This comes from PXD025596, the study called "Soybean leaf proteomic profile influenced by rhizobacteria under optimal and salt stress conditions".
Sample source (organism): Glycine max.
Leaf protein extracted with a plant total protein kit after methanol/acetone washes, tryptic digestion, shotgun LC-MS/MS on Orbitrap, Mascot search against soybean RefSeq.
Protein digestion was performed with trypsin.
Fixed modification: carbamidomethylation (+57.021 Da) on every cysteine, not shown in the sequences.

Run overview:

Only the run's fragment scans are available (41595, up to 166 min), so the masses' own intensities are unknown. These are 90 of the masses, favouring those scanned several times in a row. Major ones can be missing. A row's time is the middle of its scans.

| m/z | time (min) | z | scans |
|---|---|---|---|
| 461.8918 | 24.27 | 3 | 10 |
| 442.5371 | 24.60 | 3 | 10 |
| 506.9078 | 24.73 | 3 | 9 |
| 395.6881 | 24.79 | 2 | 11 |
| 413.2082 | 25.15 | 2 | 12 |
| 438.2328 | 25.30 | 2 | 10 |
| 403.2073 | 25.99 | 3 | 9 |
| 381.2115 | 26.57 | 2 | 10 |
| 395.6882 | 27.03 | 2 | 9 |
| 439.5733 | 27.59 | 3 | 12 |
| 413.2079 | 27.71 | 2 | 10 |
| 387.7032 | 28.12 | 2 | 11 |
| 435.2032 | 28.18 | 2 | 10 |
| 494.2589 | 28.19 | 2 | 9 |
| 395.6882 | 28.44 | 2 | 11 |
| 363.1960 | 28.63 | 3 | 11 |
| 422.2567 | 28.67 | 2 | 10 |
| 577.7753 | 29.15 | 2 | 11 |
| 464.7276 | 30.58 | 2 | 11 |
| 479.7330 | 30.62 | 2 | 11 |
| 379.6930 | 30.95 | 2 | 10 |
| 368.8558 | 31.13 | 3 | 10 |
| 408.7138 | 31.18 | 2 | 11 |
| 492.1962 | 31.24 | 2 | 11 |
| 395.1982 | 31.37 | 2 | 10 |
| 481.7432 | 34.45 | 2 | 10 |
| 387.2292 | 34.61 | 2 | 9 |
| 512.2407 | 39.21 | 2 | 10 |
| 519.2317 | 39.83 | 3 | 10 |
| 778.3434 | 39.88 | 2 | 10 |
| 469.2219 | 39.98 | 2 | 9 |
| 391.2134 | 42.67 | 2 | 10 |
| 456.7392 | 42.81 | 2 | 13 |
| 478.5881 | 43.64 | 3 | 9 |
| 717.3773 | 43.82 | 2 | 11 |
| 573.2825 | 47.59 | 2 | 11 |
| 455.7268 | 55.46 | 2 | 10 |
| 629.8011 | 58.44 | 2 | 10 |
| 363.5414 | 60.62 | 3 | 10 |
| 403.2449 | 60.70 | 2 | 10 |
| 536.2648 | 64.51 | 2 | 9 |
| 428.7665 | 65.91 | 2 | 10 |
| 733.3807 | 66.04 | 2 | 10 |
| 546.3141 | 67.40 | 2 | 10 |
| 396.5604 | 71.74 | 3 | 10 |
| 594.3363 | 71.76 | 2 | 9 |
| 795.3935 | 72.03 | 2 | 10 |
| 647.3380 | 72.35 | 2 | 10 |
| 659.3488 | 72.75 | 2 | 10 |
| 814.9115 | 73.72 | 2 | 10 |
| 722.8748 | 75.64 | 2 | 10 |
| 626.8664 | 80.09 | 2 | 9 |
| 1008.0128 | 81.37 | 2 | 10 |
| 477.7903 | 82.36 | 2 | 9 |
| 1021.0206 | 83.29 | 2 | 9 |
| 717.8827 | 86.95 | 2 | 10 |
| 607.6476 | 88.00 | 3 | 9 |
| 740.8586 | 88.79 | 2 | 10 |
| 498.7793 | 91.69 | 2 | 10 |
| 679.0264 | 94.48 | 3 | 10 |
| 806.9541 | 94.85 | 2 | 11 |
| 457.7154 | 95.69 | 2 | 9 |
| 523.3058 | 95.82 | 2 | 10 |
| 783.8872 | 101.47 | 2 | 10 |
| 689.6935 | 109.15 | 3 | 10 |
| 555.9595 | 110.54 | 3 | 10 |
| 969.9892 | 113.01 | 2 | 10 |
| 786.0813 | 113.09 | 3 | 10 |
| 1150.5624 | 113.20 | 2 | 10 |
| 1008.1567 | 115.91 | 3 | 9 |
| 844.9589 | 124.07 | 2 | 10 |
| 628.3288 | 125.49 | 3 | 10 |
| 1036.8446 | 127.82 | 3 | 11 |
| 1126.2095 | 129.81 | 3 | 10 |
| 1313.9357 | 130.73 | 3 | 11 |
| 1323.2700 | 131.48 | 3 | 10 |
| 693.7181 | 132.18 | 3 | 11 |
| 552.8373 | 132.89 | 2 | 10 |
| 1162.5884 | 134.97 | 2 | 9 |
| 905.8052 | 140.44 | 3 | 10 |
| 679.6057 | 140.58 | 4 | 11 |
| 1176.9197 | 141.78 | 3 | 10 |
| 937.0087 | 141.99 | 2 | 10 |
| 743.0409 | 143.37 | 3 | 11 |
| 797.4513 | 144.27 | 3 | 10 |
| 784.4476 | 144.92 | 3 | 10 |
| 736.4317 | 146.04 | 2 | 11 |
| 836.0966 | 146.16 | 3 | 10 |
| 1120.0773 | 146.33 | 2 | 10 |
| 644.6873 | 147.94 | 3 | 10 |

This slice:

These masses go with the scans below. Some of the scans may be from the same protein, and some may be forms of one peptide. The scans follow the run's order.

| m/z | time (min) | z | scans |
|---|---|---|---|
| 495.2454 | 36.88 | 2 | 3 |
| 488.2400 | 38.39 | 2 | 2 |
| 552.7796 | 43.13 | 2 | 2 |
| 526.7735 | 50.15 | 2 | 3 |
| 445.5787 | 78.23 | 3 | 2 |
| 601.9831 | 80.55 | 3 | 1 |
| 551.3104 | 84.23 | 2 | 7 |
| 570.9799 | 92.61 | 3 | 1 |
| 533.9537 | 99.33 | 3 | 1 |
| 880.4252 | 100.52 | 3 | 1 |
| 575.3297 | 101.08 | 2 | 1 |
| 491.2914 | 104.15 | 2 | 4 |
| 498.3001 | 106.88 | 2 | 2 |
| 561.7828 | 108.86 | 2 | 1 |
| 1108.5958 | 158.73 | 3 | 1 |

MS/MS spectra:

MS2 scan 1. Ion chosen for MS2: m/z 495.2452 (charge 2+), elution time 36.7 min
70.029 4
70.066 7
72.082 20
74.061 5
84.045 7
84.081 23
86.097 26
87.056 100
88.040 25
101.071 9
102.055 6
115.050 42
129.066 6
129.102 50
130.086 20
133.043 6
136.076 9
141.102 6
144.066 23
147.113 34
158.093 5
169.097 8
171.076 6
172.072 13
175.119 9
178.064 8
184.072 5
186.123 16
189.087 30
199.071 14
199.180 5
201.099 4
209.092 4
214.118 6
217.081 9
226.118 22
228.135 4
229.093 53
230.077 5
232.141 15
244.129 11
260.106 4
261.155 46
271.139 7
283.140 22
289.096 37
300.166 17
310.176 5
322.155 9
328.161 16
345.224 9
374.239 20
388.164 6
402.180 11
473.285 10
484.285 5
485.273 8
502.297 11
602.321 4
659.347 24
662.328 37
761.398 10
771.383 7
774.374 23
Peptide call: GGNVCQINK
Match confidence: 0.99
Not ruled out: none in contention
Protein: Subtilisin-like protease (LOC100813564, A0A368UGN4)
Assignments: 72.08: immonium V; 84.05: immonium Q-NH3; 84.08: immonium K-NH3; 86.10: immonium L/I; 87.06: a2; 101.07: immonium Q; 115.05: b2; 129.10: y1-H2O; 130.09: y1-NH3; 133.04: immonium C(cam); 147.11: y1; 172.07: GN internal; 186.12: NV-CO internal; 201.10: a3; 214.12: NV internal; 228.14: IN internal; 229.09: b3; 244.13: y2-NH3; 260.11: VC internal; 261.16: y2; 271.14: GNV internal; 289.10: CQ internal; 300.17: a4; 328.16: b4; 374.24: y3; 388.16: VCQ internal; 402.18: CQI internal; 484.29: y4-H2O; 485.27: y4-NH3; 502.30: y4; 662.33: y5; 761.40: y6

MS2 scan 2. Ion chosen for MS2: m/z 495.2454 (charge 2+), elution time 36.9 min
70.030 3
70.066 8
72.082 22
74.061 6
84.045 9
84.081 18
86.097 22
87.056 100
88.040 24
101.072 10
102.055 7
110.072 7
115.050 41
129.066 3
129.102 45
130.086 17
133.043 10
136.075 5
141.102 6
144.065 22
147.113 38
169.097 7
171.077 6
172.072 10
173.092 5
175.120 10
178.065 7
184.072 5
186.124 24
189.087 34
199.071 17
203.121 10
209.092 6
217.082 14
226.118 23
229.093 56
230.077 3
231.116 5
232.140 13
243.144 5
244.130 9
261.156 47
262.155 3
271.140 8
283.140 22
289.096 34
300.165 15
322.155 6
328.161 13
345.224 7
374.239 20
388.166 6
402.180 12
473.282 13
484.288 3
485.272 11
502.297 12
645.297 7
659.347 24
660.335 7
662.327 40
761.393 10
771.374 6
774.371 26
The same precursor as scan 1 and at about the same time. Recurring here: scan 1's b3, b4, y1, y2, y3, y4, y5 and y6.
Peptide call: GGNVCQINK
Match confidence: 0.99
Not ruled out: none in contention
Protein: Subtilisin-like protease (LOC100813564, A0A368UGN4)
Assignments: 72.08: immonium V; 84.05: immonium Q-NH3; 84.08: immonium K-NH3; 86.10: immonium L/I; 87.06: a2; 101.07: immonium Q; 115.05: b2; 129.10: y1-H2O; 130.09: y1-NH3; 133.04: immonium C(cam); 147.11: y1; 172.07: GN internal; 229.09: b3; 243.14: y2-H2O; 244.13: y2-NH3; 261.16: y2; 271.14: GNV internal; 289.10: CQ internal; 300.17: a4; 328.16: b4; 374.24: y3; 388.17: VCQ internal; 402.18: CQI internal; 484.29: y4-H2O; 485.27: y4-NH3; 502.30: y4; 645.30: y5-NH3; 662.33: y5; 761.39: y6

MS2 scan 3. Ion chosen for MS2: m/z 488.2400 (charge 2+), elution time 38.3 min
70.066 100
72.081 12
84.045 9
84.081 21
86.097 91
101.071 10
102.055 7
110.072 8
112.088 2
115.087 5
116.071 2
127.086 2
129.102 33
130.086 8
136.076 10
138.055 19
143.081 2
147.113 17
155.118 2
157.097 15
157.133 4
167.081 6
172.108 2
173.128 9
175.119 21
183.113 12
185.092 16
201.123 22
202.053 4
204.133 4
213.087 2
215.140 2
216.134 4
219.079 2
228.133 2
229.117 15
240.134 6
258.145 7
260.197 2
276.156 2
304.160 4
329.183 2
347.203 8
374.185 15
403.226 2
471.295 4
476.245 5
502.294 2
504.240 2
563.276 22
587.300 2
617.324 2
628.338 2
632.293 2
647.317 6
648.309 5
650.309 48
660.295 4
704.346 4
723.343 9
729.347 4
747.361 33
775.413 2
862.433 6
Peptide call: LDPSSETAR
Match confidence: 0.99
Not ruled out: none in contention
Protein: Subtilisin-like protease (LOC100813564, A0A368UGN4)
Assignments: 70.07: immonium P; 84.05: immonium E-H2O; 86.10: immonium L/I; 102.06: immonium E; 112.09: immonium R-NH3; 157.10: PS-CO internal; 167.08: PS-H2O internal; 175.12: y1; 185.09: PS internal; 201.12: a2; 213.09: DP internal; 229.12: b2; 347.20: y3; 374.19: y7^2; 476.25: y4; 563.28: y5; 632.29: y6-H2O; 650.31: y6; 729.35: y7-H2O; 747.36: y7

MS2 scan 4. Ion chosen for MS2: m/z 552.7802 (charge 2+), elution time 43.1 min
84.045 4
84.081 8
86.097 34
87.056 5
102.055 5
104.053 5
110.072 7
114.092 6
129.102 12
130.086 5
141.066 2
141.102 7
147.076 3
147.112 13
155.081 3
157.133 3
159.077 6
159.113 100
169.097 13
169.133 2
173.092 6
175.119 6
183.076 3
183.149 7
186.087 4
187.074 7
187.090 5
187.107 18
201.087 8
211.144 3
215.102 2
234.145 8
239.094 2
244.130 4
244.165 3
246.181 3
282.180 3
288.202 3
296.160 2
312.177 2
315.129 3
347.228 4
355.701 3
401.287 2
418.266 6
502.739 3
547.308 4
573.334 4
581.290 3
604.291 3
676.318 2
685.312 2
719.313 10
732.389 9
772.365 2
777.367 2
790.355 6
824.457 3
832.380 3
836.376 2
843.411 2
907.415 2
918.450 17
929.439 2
Peptide call: SVGEGQEALSK
Match confidence: 0.99
Not ruled out: none in contention
Protein: Subtilisin-like protease (LOC100813564, A0A368UGN4)
Assignments: 84.05: immonium E-H2O; 84.08: immonium K-NH3; 86.10: immonium L/I; 102.06: immonium E; 129.10: y1-H2O; 130.09: y1-NH3; 147.11: y1; 159.11: a2; 169.10: b2-H2O; 173.09: EA-CO internal; 183.08: EA-H2O internal; 186.09: GQ internal; 187.11: b2; 201.09: EA internal; 234.15: y2; 244.13: b3; 315.13: EGQ internal; 347.23: y3; 418.27: y4; 547.31: y5; 732.39: y7; 843.41: y8-H2O; 918.45: y9

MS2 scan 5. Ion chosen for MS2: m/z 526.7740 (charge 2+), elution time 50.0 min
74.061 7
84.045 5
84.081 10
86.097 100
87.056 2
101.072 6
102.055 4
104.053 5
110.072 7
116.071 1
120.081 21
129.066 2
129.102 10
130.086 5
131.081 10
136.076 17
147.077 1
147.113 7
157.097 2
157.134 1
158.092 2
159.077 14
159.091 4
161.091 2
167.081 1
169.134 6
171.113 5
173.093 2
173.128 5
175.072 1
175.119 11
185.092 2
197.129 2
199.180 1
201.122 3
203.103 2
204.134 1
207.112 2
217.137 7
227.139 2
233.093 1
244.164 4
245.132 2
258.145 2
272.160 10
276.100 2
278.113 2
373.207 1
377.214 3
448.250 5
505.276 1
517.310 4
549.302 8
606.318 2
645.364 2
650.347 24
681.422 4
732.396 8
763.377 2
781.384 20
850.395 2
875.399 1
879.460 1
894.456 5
Peptide call: SAIMTTATTR
Match confidence: 0.99
Not ruled out: none in contention
Protein: Subtilisin-like protease (LOC100813564, A0A368UGN4)
Assignments: 74.06: immonium T; 86.10: immonium L/I; 104.05: immonium M; 131.08: a2; 158.09: y1-NH3; 159.08: b2; 173.09: TA internal; 175.12: y1; 185.09: TT-H2O internal; 203.10: TT internal; 217.14: IM-CO internal; 233.09: MT internal; 244.16: a3; 245.13: IM internal; 272.16: b3; 377.21: y3; 448.25: y4; 549.30: y5; 650.35: y6; 763.38: y7-H2O; 781.38: y7

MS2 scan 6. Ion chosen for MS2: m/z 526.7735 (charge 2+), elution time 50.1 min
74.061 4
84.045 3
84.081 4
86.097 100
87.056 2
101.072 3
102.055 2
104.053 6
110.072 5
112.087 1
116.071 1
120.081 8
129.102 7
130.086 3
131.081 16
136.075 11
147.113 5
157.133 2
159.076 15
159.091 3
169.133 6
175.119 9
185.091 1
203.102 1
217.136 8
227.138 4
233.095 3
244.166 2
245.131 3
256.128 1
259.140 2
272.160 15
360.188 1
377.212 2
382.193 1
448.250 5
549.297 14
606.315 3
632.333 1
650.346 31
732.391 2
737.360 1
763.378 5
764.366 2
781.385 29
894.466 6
The same precursor as scan 5 and at about the same time. Recurring here: that scan's b2, b3, y1, y3, y4, y5, y6 and y7.
Peptide call: SAIMTTATTR
Match confidence: 0.99
Not ruled out: none in contention
Protein: Subtilisin-like protease (LOC100813564, A0A368UGN4)
Assignments: 74.06: immonium T; 86.10: immonium L/I; 104.05: immonium M; 112.09: immonium R-NH3; 131.08: a2; 159.08: b2; 175.12: y1; 185.09: TT-H2O internal; 203.10: TT internal; 217.14: IM-CO internal; 233.10: MT internal; 244.17: a3; 245.13: IM internal; 259.14: y2-NH3; 272.16: b3; 360.19: y3-NH3; 377.21: y3; 382.19: y7-H2O^2; 448.25: y4; 549.30: y5; 632.33: y6-H2O; 650.35: y6; 763.38: y7-H2O; 764.37: y7-NH3; 781.39: y7; 894.47: y8

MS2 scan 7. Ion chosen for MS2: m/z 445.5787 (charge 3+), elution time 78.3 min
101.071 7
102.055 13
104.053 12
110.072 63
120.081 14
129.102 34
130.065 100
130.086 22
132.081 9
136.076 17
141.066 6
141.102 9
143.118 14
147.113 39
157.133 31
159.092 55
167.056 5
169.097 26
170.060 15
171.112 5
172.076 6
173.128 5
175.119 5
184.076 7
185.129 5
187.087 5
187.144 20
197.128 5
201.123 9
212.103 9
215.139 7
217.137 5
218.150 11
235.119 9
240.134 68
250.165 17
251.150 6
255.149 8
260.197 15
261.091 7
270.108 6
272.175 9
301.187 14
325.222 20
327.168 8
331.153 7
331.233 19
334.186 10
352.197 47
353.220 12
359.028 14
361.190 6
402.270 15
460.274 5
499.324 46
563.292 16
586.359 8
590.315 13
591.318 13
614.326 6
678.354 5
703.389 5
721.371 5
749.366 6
Peptide call: TLHPNWSPAAIK
Match confidence: 0.99
Not ruled out: none in contention
Protein: Subtilisin-like protease (LOC100813564, A0A368UGN4)
Assignments: 110.07: immonium H; 129.10: y1-H2O; 130.09: y1-NH3; 147.11: y1; 159.09: immonium W; 187.14: a2; 197.13: b2-H2O; 215.14: b2; 240.13: PAA internal; 250.17: y5^2; 260.20: y2; 327.17: SPAA internal; 331.23: y3; 334.19: b3-H2O; 352.20: b3; 353.22: PAAI internal; 402.27: y4; 499.32: y5; 563.29: b5; 586.36: y6; 749.37: b6

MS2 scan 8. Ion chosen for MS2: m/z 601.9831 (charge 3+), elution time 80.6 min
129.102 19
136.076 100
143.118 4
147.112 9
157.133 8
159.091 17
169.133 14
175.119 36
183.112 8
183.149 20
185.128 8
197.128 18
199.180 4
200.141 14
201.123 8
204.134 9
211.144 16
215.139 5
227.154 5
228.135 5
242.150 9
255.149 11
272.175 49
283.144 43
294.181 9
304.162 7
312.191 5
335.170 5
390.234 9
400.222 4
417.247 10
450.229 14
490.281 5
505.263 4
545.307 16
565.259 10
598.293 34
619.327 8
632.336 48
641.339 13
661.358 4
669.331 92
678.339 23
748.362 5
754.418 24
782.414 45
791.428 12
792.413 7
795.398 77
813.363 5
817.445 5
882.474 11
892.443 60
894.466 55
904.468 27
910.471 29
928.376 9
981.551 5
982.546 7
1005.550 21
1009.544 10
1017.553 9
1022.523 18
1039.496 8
Peptide call: RPQSEAIQVYSQIER
Match confidence: 0.99
Not ruled out: none in contention
Protein: Uncharacterized protein (LOC100820080, I1KWX4)
Assignments: 136.08: immonium Y; 157.13: AI-CO internal; 175.12: y1; 185.13: AI internal; 200.14: QV-CO internal; 228.14: QV internal; 242.15: IQ internal; 304.16: y2; 335.17: b6^2; 400.22: y3-NH3; 417.25: y3; 545.31: y4; 598.29: b5; 632.34: y5; 641.34: a6; 669.33: b6; 754.42: a7; 782.41: b7; 795.40: y6; 882.47: a8; 894.47: y7; 910.47: b8; 981.55: a9; 1009.54: b9; 1022.52: y8
Likely co-fragmented peptide: WISGVGVDSVGK, 2+, precursor 602.32. Ions: 147.11: y1; 204.13: y2; 390.23: y4; 505.26: y5; 817.45: y9; 904.47: y10; 1017.55: y11

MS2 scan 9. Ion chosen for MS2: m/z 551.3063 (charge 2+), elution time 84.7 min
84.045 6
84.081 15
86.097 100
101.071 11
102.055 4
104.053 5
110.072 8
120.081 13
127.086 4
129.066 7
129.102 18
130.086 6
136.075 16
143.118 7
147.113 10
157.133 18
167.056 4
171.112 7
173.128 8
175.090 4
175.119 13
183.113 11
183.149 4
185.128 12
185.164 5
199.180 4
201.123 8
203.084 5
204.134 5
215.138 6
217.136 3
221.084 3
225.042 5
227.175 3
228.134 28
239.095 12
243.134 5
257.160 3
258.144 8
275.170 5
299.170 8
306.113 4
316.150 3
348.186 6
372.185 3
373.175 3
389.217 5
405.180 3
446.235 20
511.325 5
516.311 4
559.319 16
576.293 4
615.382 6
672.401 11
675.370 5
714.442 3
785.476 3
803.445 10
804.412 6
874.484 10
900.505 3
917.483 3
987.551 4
Peptide call: GAVAMLLGNQK
Match confidence: 0.99
Not ruled out: none in contention
Protein: Subtilisin-like protease (LOC100813564, A0A368UGN4)
Assignments: 84.05: immonium Q-NH3; 84.08: immonium K-NH3; 86.10: immonium L/I; 101.07: a2; 104.05: immonium M; 129.07: b2; 129.10: y1-H2O; 130.09: y1-NH3; 143.12: AV-CO internal; 147.11: y1; 171.11: AV internal; 175.09: AM-CO internal; 199.18: LL-CO internal; 203.08: AM internal; 227.18: LL internal; 228.13: b3; 257.16: y2-H2O; 258.14: y2-NH3; 275.17: y2; 299.17: b4; 372.19: y3-NH3; 389.22: y3; 446.24: y4; 559.32: y5; 672.40: y6; 803.45: y7; 874.48: y8

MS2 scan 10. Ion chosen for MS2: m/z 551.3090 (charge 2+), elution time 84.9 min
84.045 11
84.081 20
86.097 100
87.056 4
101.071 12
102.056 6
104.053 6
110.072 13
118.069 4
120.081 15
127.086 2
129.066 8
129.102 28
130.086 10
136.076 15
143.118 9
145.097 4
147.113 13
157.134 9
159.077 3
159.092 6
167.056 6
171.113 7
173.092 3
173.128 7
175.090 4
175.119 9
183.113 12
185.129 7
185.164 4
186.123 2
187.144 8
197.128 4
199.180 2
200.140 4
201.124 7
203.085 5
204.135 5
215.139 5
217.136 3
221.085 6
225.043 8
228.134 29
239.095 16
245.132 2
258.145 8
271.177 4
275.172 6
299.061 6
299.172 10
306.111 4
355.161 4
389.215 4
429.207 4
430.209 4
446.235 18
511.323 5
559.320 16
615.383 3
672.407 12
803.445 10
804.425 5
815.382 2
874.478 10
The same precursor as scan 9 and at about the same time. The peaks in common include that scan's y1, y2, y3, y4, y5, y6, y7 and y8.
Peptide call: GAVAMLLGNQK
Match confidence: 0.99
Not ruled out: none in contention
Protein: Subtilisin-like protease (LOC100813564, A0A368UGN4)
Assignments: 84.05: immonium Q-NH3; 84.08: immonium K-NH3; 86.10: immonium L/I; 87.06: immonium N; 101.07: a2; 104.05: immonium M; 129.07: b2; 129.10: y1-H2O; 130.09: y1-NH3; 143.12: AV-CO internal; 147.11: y1; 171.11: AV internal; 175.09: AM-CO internal; 200.14: a3; 203.09: AM internal; 217.14: ML-CO internal; 228.13: b3; 245.13: ML internal; 258.15: y2-NH3; 271.18: a4; 275.17: y2; 299.17: b4; 389.22: y3; 429.21: y4-NH3; 430.21: b5; 446.24: y4; 559.32: y5; 672.41: y6; 803.45: y7; 874.48: y8

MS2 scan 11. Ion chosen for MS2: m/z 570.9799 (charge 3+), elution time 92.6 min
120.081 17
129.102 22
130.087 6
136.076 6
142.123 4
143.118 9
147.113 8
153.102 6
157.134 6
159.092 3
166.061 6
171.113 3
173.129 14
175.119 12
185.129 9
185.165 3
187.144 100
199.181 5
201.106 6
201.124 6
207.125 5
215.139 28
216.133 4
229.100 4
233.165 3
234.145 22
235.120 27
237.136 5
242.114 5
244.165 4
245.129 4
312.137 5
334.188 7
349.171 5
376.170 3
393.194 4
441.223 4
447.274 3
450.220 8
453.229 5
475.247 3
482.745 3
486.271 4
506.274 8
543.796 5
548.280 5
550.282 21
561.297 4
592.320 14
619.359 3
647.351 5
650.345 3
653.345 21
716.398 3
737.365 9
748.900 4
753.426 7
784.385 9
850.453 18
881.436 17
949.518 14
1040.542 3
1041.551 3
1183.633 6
Peptide call: TLLAEPHVLSTVTDSK
Match confidence: 0.99
Not ruled out: none in contention
Protein: Subtilisin-like protease (LOC100813564, A0A368UGN4)
Assignments: 129.10: y1-H2O; 130.09: y1-NH3; 147.11: y1; 157.13: LA-CO internal; 173.13: LS-CO internal; 185.13: LA internal; 187.14: a2; 201.12: LS internal; 207.13: PH-CO internal; 215.14: b2; 216.13: y2-H2O; 234.15: y2; 235.12: PH internal; 237.14: HV internal; 334.19: PHV internal; 349.17: y3; 447.27: PHVL internal; 450.22: y4; 543.80: y10^2; 592.32: y11^2; 737.37: y7; 748.90: y14^2; 850.45: y8; 949.52: y9; 1183.63: y11

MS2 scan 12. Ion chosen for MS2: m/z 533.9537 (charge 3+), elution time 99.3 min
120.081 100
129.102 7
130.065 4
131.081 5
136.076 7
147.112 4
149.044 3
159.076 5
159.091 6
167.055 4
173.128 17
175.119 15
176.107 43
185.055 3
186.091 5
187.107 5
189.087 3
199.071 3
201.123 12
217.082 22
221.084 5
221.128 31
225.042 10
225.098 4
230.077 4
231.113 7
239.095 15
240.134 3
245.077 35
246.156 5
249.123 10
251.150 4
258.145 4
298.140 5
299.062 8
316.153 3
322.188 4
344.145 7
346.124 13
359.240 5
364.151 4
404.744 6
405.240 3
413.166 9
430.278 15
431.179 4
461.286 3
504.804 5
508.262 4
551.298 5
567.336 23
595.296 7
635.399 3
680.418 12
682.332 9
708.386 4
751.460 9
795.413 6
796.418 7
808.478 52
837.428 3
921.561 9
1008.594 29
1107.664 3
Peptide call: FTDEVSIGALHAIAR
Match confidence: 0.99
Not ruled out: none in contention
Protein: a variant or close relative of Subtilisin-like protease (LOC100813564, A0A368UGN4)
Assignments: 120.08: immonium F; 173.13: SI-CO internal; 175.12: y1; 187.11: VS internal; 189.09: TD-CO internal; 199.07: TD-H2O internal; 201.12: SI internal; 217.08: TD internal; 221.13: a2; 231.11: b2-H2O; 245.08: DE internal; 246.16: y2; 249.12: b2; 251.15: LH internal; 322.19: ALH internal; 344.15: DEV internal; 346.12: TDE internal; 359.24: y3; 364.15: b3; 404.74: y8^2; 430.28: y4; 431.18: DEVS internal; 461.29: y9^2; 504.80: y10^2; 567.34: y5; 680.42: y6; 751.46: y7; 808.48: y8; 921.56: y9; 1008.59: y10; 1107.66: y11
Likely co-fragmented peptide: GTVDGFSHIMFATGR, 3+, precursor 532.59. Ions: 159.08: b2; 258.15: b3; 551.30: y5; 682.33: y6; 795.41: y7

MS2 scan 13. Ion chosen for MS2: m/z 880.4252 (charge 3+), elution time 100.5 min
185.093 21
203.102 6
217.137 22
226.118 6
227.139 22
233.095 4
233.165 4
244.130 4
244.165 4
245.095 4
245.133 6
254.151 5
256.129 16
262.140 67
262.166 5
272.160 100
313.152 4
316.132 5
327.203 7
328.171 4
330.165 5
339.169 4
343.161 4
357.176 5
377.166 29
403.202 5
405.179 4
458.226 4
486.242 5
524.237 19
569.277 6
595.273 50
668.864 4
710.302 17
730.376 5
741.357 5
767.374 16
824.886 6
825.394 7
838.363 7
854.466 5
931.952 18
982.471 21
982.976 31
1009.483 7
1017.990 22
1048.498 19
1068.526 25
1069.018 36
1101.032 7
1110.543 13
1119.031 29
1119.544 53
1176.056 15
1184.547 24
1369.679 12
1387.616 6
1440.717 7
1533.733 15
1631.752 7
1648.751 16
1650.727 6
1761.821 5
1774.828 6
Peptide call: SAIMTTATTLDNTNRPIQDAFDDK
Match confidence: 0.99
Not ruled out: none in contention
Protein: a variant or close relative of Subtilisin-like protease (LOC100813564, A0A368UGN4)
Assignments: 185.09: TT-H2O internal; 203.10: TT internal; 217.14: IM-CO internal; 233.10: MT internal; 244.13: y2-H2O; 244.17: a3; 245.13: IM internal; 254.15: b3-H2O; 262.14: y2; 272.16: b3; 330.17: TLD internal; 343.16: LDN internal; 357.18: IQD internal; 377.17: y3; 403.20: b4; 405.18: MTTA internal; 486.24: b5-H2O; 524.24: y4; 595.27: y5; 710.30: y6; 767.37: y13^2; 824.89: y14^2; 825.39: y14^2 isotope; 838.36: y7; 931.95: y16^2; 982.47: y17^2; 982.98: y17^2 isotope; 1009.48: y18-NH3^2; 1017.99: y18^2; 1048.50: y9; 1068.53: y19^2; 1069.02: y19^2 isotope; 1110.54: y20-NH3^2; 1119.03: y20^2; 1176.06: y21-NH3^2; 1184.55: y21^2; 1533.73: y13; 1631.75: y14-NH3; 1648.75: y14; 1761.82: y15

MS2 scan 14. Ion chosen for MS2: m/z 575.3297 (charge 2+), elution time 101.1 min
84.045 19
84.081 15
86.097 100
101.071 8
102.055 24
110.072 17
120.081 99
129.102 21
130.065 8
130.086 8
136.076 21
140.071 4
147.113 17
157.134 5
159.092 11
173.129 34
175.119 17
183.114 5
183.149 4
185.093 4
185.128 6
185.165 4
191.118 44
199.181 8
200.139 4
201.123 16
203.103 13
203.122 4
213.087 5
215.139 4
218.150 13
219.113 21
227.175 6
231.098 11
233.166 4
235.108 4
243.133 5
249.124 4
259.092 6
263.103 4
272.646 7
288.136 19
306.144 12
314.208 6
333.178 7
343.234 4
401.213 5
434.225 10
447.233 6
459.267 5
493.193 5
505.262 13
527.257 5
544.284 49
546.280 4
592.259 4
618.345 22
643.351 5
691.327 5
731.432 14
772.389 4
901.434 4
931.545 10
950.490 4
Peptide call: AFSLILATDAK
Match confidence: 0.99
Not ruled out: none in contention
Protein: Subtilisin-like protease (LOC100813564, A0A368UGN4)
Assignments: 84.08: immonium K-NH3; 86.10: immonium L/I; 120.08: immonium F; 129.10: y1-H2O; 130.09: y1-NH3; 147.11: y1; 157.13: LA-CO internal; 185.13: LA internal; 191.12: a2; 199.18: LI-CO internal; 200.14: y2-H2O; 201.12: y2-NH3; 218.15: y2; 219.11: b2; 227.18: LI internal; 235.11: FS internal; 288.14: b3-H2O; 306.14: b3; 314.21: SLI internal; 333.18: y3; 434.23: y4; 505.26: y5; 618.35: y6; 731.43: y7; 931.55: y9

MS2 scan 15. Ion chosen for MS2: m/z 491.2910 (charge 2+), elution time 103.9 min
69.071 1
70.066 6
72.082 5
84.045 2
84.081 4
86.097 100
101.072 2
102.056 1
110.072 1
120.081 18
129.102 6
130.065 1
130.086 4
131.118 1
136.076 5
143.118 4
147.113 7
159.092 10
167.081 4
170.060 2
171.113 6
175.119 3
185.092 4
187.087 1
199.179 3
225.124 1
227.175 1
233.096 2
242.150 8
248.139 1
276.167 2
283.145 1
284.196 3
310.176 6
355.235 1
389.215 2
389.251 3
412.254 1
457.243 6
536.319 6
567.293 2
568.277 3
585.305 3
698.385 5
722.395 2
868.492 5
Peptide call: LGILQFYK
Match confidence: 0.99
Not ruled out: none in contention
Protein: Ubiquitin-like domain-containing protein (LOC100527579, C6T4R9)
Assignments: 84.05: immonium Q-NH3; 84.08: immonium K-NH3; 86.10: immonium L/I; 101.07: immonium Q; 120.08: immonium F; 129.10: y1-H2O; 130.09: y1-NH3; 136.08: immonium Y; 143.12: a2; 147.11: y1; 171.11: b2; 199.18: IL-CO internal; 227.18: IL internal; 242.15: LQ internal; 284.20: b3; 310.18: y2; 355.24: ILQ internal; 389.22: LQF internal; 412.25: GILQ internal; 457.24: y3; 567.29: y4-H2O; 568.28: y4-NH3; 585.31: y4; 698.39: y5; 868.49: y7

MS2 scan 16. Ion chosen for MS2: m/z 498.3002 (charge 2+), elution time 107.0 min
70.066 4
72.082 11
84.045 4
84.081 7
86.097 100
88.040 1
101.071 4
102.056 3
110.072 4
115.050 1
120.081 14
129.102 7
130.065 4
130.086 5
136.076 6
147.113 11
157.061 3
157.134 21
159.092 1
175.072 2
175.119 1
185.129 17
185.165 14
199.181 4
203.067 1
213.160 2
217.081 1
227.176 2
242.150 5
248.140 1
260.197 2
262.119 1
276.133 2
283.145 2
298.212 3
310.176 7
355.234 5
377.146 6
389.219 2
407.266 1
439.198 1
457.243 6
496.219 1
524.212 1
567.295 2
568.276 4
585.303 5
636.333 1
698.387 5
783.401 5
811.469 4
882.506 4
Peptide call: LALLQFYK
Match confidence: 0.99
Not ruled out: none in contention
Protein: a variant or close relative of Ubiquitin-like domain-containing protein (LOC100527579, C6T4R9)
Assignments: 84.05: immonium Q-NH3; 84.08: immonium K-NH3; 86.10: immonium L/I; 101.07: immonium Q; 120.08: immonium F; 129.10: y1-H2O; 130.09: y1-NH3; 136.08: immonium Y; 147.11: y1; 157.13: a2; 185.13: b2; 199.18: LL-CO internal; 227.18: LL internal; 242.15: LQ internal; 248.14: QF-CO internal; 276.13: QF internal; 298.21: b3; 310.18: y2; 355.23: LLQ internal; 389.22: LQF internal; 439.20: QFY internal; 457.24: y3; 567.30: y4-H2O; 568.28: y4-NH3; 585.30: y4; 698.39: y5; 811.47: y6; 882.51: y7

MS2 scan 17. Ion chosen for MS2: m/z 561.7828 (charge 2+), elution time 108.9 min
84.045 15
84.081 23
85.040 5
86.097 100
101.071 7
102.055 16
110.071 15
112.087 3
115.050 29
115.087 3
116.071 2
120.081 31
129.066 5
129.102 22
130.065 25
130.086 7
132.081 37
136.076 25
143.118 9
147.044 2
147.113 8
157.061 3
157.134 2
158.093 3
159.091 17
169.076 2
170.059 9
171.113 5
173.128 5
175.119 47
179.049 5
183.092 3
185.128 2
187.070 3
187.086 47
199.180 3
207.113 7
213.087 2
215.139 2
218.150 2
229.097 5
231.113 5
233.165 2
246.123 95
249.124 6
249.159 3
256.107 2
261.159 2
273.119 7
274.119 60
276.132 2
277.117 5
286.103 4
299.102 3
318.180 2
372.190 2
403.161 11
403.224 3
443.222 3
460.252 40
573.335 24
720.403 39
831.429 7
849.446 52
Peptide call: SWEFLGLDR
Match confidence: 0.99
Not ruled out: none in contention
Protein: Subtilisin-like protease (LOC100813564, A0A368UGN4)
Assignments: 84.05: immonium E-H2O; 86.10: immonium L/I; 102.06: immonium E; 112.09: immonium R-NH3; 120.08: immonium F; 143.12: LG-CO internal; 158.09: y1-NH3; 159.09: immonium W; 171.11: LG internal; 175.12: y1; 233.17: FL-CO internal; 246.12: a2; 249.12: EF-CO internal; 256.11: b2-H2O; 261.16: FL internal; 273.12: y2-NH3; 274.12: b2; 277.12: EF internal; 318.18: FLG internal; 403.16: b3; 443.22: y4-NH3; 460.25: y4; 573.34: y5; 720.40: y6; 831.43: y7-H2O; 849.45: y7

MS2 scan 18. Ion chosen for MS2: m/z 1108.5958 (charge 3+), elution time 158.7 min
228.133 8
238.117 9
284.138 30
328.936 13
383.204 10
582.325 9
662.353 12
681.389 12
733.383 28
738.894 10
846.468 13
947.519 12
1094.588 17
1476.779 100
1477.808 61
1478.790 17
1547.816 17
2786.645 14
Peptide call: ILVASAGNDGPTPGTVLNVAPWVFTIAASTLDR
Match confidence: 0.40
Not ruled out: LLVASAGNDGPTPGTVLNVAPWVFTIAASTLDR, 0.20
Mass alone cannot separate the I and L versions.
Protein: Subtilisin-like protease (LOC100813564, A0A368UGN4), if the peptide is right
Assignments (best match): 228.13: LN internal; 284.14: PW internal; 582.33: PGTVLN internal; 662.35: y6; 733.38: y7; 738.89: y13^2; 846.47: y8; 947.52: y9; 1094.59: y10; 1476.78: y13; 1547.82: y14

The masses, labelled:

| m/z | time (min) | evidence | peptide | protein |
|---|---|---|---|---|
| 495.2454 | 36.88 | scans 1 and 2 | GGNVCQINK | Subtilisin-like protease (A0A368UGN4) |
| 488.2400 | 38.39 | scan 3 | LDPSSETAR | Subtilisin-like protease (A0A368UGN4) |
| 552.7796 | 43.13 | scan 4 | SVGEGQEALSK | Subtilisin-like protease (A0A368UGN4) |
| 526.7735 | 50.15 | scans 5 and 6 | SAIMTTATTR | Subtilisin-like protease (A0A368UGN4) |
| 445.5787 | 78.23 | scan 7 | TLHPNWSPAAIK | Subtilisin-like protease (A0A368UGN4) |
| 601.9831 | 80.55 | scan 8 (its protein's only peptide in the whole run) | RPQSEAIQVYSQIER | Uncharacterized protein (I1KWX4) (rests on one peptide) |
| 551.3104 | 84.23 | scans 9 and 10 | GAVAMLLGNQK | Subtilisin-like protease (A0A368UGN4) |
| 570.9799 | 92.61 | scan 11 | TLLAEPHVLSTVTDSK | Subtilisin-like protease (A0A368UGN4) |
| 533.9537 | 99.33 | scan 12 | FTDEVSIGALHAIAR | a variant or close relative of Subtilisin-like protease (A0A368UGN4) |
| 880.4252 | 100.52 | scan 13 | SAIMTTATTLDNTNRPIQDAFDDK | a variant or close relative of Subtilisin-like protease (A0A368UGN4) |
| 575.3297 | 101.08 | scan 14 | AFSLILATDAK | Subtilisin-like protease (A0A368UGN4) |
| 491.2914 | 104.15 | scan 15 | LGILQFYK | Ubiquitin-like domain-containing protein (C6T4R9) |
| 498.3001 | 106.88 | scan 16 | LALLQFYK | a variant or close relative of Ubiquitin-like domain-containing protein (C6T4R9) |
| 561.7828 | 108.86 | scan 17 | SWEFLGLDR | Subtilisin-like protease (A0A368UGN4) |
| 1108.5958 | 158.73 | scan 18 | ILVASAGNDGPTPGTVLNVAPWVFTIAASTLDR (only a guess) | Subtilisin-like protease (A0A368UGN4), if the peptide is right |

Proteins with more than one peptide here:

- Scans 1, 2, 3, 4, 5, 6, 7, 9, 10, 11, 12, 13, 14 and 17: 11 peptides of Subtilisin-like protease (LOC100813564, A0A368UGN4) or of its close relatives. Scan 18 may belong here too.
- Scans 15 and 16: 2 peptides of Ubiquitin-like domain-containing protein (LOC100527579, C6T4R9) or of its close relatives.